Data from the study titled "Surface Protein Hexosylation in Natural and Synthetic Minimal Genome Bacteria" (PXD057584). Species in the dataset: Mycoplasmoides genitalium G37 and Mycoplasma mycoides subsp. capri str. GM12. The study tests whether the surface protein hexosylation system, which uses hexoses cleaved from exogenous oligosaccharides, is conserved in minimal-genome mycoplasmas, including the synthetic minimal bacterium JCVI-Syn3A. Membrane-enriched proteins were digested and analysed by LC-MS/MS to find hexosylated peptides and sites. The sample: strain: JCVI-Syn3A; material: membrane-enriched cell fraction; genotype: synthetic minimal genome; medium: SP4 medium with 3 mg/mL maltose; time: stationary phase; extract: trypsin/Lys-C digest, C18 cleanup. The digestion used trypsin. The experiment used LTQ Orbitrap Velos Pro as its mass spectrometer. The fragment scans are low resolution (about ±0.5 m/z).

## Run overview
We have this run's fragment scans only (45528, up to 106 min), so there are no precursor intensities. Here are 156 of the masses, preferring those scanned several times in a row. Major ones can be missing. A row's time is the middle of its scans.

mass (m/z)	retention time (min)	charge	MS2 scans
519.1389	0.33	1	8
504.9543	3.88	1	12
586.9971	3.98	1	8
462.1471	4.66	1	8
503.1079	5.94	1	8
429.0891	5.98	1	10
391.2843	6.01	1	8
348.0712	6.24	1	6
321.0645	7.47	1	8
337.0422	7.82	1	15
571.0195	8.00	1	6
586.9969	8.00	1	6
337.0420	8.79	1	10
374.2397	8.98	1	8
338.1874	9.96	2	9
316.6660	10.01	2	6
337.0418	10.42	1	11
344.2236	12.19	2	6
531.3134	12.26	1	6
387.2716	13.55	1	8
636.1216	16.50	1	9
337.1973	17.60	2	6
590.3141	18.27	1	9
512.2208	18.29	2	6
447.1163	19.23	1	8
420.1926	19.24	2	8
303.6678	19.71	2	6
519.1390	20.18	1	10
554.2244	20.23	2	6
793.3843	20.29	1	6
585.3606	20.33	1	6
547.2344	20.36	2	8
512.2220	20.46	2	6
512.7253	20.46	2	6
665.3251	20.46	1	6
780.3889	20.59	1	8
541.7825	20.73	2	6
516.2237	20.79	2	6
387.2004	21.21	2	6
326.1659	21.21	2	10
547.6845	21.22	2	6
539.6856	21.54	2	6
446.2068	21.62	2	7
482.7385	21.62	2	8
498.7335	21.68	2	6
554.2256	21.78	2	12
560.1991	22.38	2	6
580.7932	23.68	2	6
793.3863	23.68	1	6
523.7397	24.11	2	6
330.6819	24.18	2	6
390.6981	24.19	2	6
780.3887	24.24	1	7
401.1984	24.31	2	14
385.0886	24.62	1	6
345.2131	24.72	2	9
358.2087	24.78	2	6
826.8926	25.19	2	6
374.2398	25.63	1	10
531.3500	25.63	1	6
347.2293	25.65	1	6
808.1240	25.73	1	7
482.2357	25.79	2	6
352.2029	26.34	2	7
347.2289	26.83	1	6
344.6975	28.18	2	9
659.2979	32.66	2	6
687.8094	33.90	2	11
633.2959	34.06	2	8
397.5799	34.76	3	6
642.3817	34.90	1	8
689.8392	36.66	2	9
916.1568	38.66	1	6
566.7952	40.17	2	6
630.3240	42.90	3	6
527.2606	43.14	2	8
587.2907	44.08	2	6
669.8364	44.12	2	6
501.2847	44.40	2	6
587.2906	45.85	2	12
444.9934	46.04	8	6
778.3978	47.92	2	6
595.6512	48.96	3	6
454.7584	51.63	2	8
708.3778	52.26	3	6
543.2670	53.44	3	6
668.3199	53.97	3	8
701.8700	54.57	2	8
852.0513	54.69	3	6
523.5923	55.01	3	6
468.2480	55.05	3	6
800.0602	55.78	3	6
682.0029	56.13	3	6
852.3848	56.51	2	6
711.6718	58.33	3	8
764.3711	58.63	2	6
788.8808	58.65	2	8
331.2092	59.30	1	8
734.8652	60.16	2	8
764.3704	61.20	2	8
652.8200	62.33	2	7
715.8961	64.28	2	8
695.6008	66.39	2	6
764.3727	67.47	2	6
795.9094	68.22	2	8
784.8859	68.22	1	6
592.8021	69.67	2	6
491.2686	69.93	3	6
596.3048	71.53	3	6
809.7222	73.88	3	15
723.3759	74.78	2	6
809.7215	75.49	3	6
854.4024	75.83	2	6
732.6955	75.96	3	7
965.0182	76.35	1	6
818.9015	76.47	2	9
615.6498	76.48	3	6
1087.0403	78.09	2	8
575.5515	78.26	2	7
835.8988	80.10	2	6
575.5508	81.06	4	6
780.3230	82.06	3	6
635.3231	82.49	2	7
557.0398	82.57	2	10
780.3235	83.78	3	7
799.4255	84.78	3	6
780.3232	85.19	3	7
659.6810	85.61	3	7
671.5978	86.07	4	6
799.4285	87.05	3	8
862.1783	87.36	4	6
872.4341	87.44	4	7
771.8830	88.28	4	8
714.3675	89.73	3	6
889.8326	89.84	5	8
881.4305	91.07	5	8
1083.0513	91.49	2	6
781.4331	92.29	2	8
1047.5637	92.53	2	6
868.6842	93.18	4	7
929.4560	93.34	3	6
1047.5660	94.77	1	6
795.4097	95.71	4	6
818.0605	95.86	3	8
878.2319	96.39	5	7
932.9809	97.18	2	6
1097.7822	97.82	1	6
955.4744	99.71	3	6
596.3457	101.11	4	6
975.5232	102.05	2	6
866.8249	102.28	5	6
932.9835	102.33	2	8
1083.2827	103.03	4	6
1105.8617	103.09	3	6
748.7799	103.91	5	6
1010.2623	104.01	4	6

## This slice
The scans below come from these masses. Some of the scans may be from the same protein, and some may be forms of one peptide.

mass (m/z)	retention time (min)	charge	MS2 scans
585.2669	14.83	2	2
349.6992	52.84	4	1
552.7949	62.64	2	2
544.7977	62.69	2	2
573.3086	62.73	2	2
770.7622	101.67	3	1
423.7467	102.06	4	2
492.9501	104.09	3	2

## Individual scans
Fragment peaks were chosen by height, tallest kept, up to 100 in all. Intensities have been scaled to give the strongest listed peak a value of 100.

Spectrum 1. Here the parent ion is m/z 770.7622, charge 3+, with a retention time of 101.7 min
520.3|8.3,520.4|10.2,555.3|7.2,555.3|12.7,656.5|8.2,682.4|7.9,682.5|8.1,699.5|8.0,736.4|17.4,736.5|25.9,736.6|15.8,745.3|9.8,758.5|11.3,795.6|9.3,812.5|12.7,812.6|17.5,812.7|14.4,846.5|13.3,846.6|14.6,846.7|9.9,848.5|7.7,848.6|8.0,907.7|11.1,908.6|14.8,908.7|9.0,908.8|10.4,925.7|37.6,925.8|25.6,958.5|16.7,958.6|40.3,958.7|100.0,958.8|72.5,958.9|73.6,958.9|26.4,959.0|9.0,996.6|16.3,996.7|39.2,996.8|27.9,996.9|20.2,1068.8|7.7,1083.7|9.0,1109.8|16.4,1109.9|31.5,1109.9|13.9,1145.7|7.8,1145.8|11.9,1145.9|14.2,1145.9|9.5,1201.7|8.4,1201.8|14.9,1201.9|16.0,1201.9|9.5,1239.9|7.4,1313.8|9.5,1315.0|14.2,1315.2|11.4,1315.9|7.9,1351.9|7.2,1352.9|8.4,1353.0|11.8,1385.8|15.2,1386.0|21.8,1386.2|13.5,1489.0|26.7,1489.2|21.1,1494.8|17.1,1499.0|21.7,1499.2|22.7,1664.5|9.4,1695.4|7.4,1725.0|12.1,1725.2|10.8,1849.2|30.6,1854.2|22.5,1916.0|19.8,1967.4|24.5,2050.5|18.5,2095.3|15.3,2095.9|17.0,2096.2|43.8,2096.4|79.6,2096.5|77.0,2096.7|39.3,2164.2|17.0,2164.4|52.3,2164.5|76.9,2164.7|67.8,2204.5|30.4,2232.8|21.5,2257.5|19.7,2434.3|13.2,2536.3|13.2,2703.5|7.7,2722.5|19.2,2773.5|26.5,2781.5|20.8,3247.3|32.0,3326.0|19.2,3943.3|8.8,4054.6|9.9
Annotation: 958.7 = y8, 2096.4 = y18, 2164.5 = b19, 996.7 = b9, 925.7 = b8, 1109.9 = b10, 1499.2 = y13, 1854.2 = y16, 1386.0 = y12, 812.6 = b7, 1201.9 = y10, 908.6 = b8-NH3, 1315.0 = y11, 555.3 = b10^2+, 1353.0 = b12, 907.7 = b8-H2O, 520.4 = y4, 795.6 = b7-NH3, 682.5 = b6-NH3, 699.5 = b6, 1068.8 = y9-H2O
Ranking:
#1 TIQNLEIIAIDQPNNIM(+15.99)LIK, 90%
Source protein: Large ribosomal subunit protein uL3 (rplC, Q6MSM6, Mycoplasma mycoides)

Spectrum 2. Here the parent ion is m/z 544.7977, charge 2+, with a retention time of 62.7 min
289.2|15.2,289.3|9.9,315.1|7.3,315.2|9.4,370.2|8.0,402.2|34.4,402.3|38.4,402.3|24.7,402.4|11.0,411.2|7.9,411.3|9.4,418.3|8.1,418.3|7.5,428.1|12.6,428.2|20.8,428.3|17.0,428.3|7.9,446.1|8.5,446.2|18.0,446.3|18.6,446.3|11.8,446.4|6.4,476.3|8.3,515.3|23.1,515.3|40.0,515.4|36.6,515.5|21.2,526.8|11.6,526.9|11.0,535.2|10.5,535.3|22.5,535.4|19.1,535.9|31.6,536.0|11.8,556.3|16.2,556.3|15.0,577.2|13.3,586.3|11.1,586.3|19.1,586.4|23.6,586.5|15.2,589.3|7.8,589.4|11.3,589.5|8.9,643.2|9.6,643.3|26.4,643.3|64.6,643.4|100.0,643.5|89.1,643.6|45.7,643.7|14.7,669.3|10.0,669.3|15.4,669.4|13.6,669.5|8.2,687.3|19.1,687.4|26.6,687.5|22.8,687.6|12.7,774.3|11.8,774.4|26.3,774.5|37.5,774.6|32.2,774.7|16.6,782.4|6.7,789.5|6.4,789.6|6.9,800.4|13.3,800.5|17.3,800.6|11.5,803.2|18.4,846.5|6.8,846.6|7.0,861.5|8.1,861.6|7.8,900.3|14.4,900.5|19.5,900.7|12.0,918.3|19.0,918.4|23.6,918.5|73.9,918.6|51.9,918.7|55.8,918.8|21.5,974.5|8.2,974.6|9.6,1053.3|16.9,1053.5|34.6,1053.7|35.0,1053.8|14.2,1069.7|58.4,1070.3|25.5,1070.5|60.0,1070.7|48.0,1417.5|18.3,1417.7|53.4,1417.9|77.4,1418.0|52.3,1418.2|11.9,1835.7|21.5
Annotation: 643.4 = y6, 918.5 = y9, 515.3 = y4, 402.3 = y3, 774.5 = y7, 535.9 = p-H2O^2+, 687.4 = b8, 586.4 = y5, 428.2 = b5-H2O, 900.5 = y9-H2O, 446.3 = b5, 800.5 = b9, 556.3 = b7-H2O, 669.3 = b8-H2O, 289.2 = y2, 315.2 = b4, 861.5 = y8, 418.3 = a5, 782.4 = b9-H2O
Ranking:
#1 GIGSMGAIINR, 99%
Source protein: Large ribosomal subunit protein uL3 (rplC, Q6MSM6, Mycoplasma mycoides)

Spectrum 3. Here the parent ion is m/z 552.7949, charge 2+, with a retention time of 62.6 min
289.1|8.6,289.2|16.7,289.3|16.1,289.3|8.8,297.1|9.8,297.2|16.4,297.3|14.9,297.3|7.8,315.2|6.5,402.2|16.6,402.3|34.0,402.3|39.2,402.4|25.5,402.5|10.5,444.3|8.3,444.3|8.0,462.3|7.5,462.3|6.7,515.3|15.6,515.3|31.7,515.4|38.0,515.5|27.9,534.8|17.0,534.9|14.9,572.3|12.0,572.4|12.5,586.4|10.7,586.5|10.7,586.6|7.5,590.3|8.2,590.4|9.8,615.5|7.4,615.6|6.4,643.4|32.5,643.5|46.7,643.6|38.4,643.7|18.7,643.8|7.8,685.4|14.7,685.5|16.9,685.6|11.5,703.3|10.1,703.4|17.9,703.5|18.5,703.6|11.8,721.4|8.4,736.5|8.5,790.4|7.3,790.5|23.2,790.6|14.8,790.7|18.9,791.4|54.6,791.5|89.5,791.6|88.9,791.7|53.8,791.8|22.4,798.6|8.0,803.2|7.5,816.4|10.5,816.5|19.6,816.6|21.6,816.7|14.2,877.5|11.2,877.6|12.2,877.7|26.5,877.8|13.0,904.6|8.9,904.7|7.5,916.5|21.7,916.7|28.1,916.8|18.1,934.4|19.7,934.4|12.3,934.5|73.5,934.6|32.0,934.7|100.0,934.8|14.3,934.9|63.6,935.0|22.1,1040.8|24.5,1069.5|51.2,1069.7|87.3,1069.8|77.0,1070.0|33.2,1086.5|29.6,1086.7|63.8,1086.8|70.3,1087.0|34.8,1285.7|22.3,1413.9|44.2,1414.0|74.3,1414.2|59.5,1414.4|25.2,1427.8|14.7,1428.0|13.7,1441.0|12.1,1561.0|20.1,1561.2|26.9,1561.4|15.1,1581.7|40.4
Compared with scan 2, this peptide measures about 15.99 Da heavier. Recurring here: scan 2's b4, y2, y3, y4, y5 and y6. Shifted by that mass: scan 2's b5 to 462.3, b8 to 703.5, b9 to 816.6, y7 to 790.5, y8 to 877.7.
Annotation: 934.7 = y9, 643.5 = y6, 402.3 = y3, 515.4 = y4, 877.7 = y8, 790.5 = y7, 916.5 = y9-H2O, 816.6 = b9, 703.5 = b8, 685.5 = b8-H2O, 289.2 = y2, 297.2 = b4-H2O, 572.4 = b7-H2O, 586.4 = y5, 590.4 = b7, 444.3 = b5-H2O, 798.6 = b9-H2O, 462.3 = b5, 315.2 = b4
Ranking:
#1 GIGSM(+15.99)GAIINR, 90%
Source protein: Large ribosomal subunit protein uL3 (rplC, Q6MSM6, Mycoplasma mycoides)

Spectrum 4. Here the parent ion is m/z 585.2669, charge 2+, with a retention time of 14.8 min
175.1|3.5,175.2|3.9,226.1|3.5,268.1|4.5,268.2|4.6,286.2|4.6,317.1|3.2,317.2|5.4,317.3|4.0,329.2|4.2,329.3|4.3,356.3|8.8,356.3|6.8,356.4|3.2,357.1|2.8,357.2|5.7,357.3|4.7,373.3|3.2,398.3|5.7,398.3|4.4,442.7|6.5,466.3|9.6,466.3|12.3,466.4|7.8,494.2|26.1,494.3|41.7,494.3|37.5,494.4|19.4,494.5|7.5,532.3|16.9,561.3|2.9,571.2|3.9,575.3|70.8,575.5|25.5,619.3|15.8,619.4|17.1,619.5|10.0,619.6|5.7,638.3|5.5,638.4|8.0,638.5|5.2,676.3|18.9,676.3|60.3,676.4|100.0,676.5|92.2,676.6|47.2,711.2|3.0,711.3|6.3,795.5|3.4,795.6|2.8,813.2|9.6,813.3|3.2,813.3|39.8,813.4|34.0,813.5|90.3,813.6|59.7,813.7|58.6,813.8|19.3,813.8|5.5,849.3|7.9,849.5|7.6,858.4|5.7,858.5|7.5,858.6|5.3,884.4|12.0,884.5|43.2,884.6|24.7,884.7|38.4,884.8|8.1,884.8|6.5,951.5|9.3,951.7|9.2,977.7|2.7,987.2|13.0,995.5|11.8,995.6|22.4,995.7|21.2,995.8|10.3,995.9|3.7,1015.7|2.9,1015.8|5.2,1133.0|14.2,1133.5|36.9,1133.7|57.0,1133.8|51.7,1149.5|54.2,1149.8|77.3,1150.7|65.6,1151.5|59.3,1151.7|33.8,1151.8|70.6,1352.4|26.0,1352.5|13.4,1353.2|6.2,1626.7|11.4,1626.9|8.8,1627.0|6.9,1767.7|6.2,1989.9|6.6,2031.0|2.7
Annotation: 676.4 = y6, 813.5 = y7, 884.5 = y8, 494.3 = b5, 995.6 = b10, 619.4 = y5, 532.3 = y4, 466.3 = a5, 638.4 = b7, 858.5 = b9, 286.2 = b3, 268.2 = b3-H2O, 329.3 = a4, 175.2 = y1, 795.5 = y7-H2O, 1015.7 = y9, 977.7 = b10-H2O
Ranking:
#1 GPMAHGSGYHR, 90%
Source protein: Large ribosomal subunit protein uL3 (rplC, Q6MSM6, Mycoplasma mycoides)

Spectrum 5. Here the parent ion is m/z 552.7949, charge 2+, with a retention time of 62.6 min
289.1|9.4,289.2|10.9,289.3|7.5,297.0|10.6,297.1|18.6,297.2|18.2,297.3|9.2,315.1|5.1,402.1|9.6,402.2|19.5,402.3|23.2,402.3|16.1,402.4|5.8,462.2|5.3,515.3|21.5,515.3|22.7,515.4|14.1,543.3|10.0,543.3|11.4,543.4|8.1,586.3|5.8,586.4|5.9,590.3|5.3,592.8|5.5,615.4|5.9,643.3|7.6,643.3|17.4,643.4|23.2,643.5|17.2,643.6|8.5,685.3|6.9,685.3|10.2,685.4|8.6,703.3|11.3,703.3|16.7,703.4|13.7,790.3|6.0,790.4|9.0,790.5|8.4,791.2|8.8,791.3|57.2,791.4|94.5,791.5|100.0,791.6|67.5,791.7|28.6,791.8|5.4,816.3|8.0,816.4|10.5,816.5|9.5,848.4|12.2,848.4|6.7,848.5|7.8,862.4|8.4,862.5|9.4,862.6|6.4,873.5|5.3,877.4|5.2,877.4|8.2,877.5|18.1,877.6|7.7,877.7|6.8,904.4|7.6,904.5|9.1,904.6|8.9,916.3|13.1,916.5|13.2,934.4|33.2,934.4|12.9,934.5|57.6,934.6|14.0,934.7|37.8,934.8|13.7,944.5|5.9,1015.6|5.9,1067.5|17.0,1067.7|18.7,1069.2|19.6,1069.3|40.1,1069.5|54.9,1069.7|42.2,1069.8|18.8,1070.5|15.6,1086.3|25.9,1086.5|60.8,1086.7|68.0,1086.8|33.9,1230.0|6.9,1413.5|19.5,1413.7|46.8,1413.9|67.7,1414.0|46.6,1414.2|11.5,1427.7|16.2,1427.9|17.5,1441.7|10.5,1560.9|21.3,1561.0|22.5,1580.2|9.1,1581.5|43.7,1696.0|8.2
The same precursor as scan 3 and at about the same time. Shared peaks include scan 3's y2, y3, y4, y5, y6, y7, y8 and y9.
Annotation: 934.5 = y9, 643.4 = y6, 402.3 = y3, 515.3 = y4, 297.1 = b4-H2O, 877.5 = y8, 703.3 = b8, 916.5 = y9-H2O, 289.2 = y2, 816.4 = b9, 685.3 = b8-H2O, 790.4 = y7, 586.4 = y5, 462.2 = b5, 590.3 = b7, 315.1 = b4
Ranking:
#1 GIGSM(+15.99)GAIINR, 90%
Source protein: Large ribosomal subunit protein uL3 (rplC, Q6MSM6, Mycoplasma mycoides)

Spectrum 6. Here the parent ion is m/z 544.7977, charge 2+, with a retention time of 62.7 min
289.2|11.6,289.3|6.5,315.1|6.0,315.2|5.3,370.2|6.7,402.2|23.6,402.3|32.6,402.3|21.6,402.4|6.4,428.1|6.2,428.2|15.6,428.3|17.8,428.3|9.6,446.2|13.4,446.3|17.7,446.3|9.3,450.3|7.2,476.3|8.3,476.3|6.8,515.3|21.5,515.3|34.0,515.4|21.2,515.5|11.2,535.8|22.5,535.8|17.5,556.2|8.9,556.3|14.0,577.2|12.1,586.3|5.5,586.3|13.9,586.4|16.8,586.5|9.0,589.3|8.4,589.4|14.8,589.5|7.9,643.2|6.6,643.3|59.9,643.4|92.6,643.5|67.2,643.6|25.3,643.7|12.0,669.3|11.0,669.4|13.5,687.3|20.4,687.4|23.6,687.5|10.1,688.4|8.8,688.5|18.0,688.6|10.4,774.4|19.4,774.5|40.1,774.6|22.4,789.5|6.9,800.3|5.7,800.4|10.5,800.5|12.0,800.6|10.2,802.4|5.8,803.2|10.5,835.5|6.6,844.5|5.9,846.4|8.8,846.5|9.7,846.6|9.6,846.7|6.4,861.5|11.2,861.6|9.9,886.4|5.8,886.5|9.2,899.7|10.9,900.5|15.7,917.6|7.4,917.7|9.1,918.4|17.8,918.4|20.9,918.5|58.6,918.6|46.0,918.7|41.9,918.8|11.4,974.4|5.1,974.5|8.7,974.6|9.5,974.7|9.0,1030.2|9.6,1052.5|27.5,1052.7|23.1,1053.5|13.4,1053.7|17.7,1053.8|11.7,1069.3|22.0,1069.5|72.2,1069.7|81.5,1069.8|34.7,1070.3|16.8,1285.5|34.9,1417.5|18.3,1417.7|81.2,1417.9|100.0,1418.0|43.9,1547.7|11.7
Same precursor as scan 2 and at about the same time. The peaks in common include that scan's y2, y3, y4, y5, y6, y7, y8 and y9.
Annotation: 643.4 = y6, 918.5 = y9, 774.5 = y7, 515.3 = y4, 402.3 = y3, 687.4 = b8, 535.8 = p-H2O^2+, 428.3 = b5-H2O, 446.3 = b5, 586.4 = y5, 900.5 = y9-H2O, 556.3 = b7-H2O, 669.4 = b8-H2O, 800.5 = b9, 289.2 = y2, 861.5 = y8, 315.1 = b4, 844.5 = y8-NH3, 886.4 = a10
Ranking:
#1 GIGSMGAIINR, 99%
Source protein: Large ribosomal subunit protein uL3 (rplC, Q6MSM6, Mycoplasma mycoides)

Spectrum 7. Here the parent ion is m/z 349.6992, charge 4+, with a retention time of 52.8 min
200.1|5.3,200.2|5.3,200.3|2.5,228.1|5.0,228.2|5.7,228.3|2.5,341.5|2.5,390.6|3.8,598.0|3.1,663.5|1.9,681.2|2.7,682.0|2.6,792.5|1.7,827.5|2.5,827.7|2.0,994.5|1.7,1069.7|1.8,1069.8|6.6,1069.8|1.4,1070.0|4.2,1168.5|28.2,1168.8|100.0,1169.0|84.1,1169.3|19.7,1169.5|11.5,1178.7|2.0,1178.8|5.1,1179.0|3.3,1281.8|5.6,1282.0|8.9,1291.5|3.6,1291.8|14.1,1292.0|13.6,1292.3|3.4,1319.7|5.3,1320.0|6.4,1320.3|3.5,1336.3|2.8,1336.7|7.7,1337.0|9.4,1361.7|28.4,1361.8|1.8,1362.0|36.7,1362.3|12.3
Annotation: none
Ranking: unknown

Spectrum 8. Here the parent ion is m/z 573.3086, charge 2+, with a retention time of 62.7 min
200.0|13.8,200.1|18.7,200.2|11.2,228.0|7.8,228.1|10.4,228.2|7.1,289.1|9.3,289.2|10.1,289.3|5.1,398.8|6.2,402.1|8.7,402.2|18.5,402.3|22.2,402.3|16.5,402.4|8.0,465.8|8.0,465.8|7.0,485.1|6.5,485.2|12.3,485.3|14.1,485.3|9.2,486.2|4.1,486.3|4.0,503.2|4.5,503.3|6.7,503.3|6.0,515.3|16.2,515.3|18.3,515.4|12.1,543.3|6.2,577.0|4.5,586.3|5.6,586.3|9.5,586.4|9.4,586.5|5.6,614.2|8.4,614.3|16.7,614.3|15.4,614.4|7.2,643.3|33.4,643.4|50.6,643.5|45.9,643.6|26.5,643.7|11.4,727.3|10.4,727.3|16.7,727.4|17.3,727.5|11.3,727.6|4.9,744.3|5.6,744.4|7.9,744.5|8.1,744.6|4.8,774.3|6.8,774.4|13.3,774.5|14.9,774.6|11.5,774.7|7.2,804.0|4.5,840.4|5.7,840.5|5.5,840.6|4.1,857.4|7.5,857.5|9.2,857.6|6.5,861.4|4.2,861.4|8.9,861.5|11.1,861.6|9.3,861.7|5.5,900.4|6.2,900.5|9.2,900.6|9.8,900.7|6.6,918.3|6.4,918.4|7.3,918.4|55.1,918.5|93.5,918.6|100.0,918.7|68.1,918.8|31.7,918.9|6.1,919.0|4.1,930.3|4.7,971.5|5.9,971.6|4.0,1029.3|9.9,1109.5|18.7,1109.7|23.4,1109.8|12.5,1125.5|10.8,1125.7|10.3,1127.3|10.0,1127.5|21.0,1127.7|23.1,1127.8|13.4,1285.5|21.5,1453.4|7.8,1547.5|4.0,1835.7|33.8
Annotation: 918.6 = y9, 643.4 = y6, 402.3 = y3, 200.1 = a2, 515.3 = y4, 774.5 = y7, 485.3 = b5-H2O, 861.5 = y8, 228.1 = b2, 289.2 = y2, 900.6 = y9-H2O, 586.3 = y5, 857.5 = b9, 744.5 = b8, 503.3 = b5, 971.5 = b10
Ranking:
#1 (+57.02)-GIGSMGAIINR, 40%
Source protein: Large ribosomal subunit protein uL3 (rplC, Q6MSM6, Mycoplasma mycoides), if the peptide is right

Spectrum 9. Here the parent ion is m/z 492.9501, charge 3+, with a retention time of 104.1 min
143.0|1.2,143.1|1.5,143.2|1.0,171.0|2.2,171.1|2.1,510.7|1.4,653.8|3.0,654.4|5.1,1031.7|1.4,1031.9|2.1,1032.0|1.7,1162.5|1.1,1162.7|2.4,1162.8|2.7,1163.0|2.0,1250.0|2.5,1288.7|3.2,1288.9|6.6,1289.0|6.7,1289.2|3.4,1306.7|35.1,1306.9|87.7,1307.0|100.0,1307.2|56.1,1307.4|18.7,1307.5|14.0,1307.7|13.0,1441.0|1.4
Against scan 2, this peptide measures about 388.25 Da heavier. Shifted by that mass: scan 2's y6 to 1031.9 (y9 here), y7 to 1162.8 (y10 here), y8 to 1250.0 (y11 here), y9 to 1307.0 (y12 here).
Annotation: 1307.0 = y12, 1289.0 = y12-H2O, 1162.8 = y10, 1250.0 = y11, 1031.9 = y9, 171.1 = b2
Ranking:
#1 GIGSMGAIINRIFK, 90%
Source protein: Large ribosomal subunit protein uL3 (rplC, Q6MSM6, Mycoplasma mycoides)

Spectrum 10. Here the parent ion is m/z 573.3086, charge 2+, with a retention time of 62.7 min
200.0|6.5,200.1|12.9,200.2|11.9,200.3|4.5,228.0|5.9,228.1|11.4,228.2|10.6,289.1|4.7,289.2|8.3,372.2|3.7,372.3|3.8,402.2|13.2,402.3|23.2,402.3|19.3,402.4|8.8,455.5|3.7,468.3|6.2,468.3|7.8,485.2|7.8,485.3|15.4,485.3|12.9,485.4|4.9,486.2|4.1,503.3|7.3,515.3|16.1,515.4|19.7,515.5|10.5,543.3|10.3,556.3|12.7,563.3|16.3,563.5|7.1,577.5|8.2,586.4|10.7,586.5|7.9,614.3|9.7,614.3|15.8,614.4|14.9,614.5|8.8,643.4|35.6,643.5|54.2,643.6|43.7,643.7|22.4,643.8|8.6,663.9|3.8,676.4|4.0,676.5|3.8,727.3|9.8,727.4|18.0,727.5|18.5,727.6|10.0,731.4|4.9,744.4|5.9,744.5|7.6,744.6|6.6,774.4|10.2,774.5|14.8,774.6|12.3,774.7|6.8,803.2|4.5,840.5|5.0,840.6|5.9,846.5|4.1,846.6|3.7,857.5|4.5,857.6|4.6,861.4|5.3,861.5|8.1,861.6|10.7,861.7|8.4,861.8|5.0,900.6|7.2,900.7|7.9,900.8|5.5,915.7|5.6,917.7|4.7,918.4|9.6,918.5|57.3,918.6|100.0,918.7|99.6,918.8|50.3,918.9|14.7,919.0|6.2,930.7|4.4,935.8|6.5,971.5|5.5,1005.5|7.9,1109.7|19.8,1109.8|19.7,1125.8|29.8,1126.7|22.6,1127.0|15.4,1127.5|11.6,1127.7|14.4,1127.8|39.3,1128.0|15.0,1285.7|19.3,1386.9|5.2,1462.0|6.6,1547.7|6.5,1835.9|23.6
Annotation: none
Ranking: no confident match

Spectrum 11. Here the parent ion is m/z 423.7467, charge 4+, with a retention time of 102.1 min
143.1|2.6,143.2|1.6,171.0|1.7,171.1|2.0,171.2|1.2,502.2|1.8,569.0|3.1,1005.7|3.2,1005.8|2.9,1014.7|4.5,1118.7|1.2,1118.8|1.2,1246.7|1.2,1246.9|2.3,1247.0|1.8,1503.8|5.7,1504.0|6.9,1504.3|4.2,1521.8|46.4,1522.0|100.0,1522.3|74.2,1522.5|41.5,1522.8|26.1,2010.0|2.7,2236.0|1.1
Against scan 9, the neutral mass is about 215.13 Da heavier. The peaks in common include scan 9's b2. Moved by the same mass: that scan's y9 to 1246.9 (y11 here), y12 to 1522.0 (y14 here).
Annotation: 1522.0 = y14, 1504.0 = y14-H2O, 1005.7 = y8, 143.1 = a2, 1246.9 = y11, 171.1 = b2, 1118.7 = y9
Ranking:
#1 GIGSMGAIINRIFKSK, 90%
Source protein: Large ribosomal subunit protein uL3 (rplC, Q6MSM6, Mycoplasma mycoides)

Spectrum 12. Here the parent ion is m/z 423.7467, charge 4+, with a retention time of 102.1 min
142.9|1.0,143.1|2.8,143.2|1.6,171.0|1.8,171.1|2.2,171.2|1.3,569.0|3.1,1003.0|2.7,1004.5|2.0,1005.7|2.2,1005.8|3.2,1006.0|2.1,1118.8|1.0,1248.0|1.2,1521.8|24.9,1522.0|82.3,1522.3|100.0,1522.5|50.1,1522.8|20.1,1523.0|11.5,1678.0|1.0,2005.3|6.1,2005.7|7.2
Same precursor as scan 11 and at about the same time. Recurring here: that scan's b2, y8, y9 and y14.
Annotation: 1522.3 = y14, 1005.8 = y8, 143.1 = a2, 171.1 = b2, 1118.8 = y9
Ranking:
#1 GIGSMGAIINRIFKSK, 60%
Source protein: Large ribosomal subunit protein uL3 (rplC, Q6MSM6, Mycoplasma mycoides), if the peptide is right

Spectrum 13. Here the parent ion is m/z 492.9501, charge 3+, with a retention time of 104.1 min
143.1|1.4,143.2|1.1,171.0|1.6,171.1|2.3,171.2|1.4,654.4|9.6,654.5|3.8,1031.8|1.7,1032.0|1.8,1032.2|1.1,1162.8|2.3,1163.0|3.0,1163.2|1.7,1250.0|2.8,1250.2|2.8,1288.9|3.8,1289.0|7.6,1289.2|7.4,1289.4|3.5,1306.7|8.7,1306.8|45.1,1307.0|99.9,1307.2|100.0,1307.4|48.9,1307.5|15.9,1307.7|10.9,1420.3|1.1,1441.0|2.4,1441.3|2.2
The same precursor as scan 9 and at about the same time. Shared peaks include scan 9's b2, y9, y10, y11 and y12.
Annotation: 1307.2 = y12, 1289.0 = y12-H2O, 1163.0 = y10, 1250.0 = y11, 171.1 = b2, 1031.8 = y9
Ranking:
#1 GIGSMGAIINRIFK, 90%
Source protein: Large ribosomal subunit protein uL3 (rplC, Q6MSM6, Mycoplasma mycoides)

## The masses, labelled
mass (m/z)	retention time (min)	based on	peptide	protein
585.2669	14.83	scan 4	GPMAHGSGYHR	rplC
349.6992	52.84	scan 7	unknown	-
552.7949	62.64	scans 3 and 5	GIGSM(+15.99)GAIINR	rplC
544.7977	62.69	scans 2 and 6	GIGSMGAIINR	rplC
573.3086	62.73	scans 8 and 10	(+57.02)-GIGSMGAIINR (only a guess)	rplC, if the peptide is right
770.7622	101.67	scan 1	TIQNLEIIAIDQPNNIM(+15.99)LIK	rplC
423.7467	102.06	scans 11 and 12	GIGSMGAIINRIFKSK	rplC
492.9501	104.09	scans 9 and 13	GIGSMGAIINRIFK	rplC

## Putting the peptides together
- Scans 1, 2, 3, 4, 5, 6, 9, 11 and 13: 5 peptides of Large ribosomal subunit protein uL3 (rplC, Q6MSM6, Mycoplasma mycoides). These scans cover residues 129-155 and 167-186 of its 223 residues. Scans 8 and 12 may belong here too.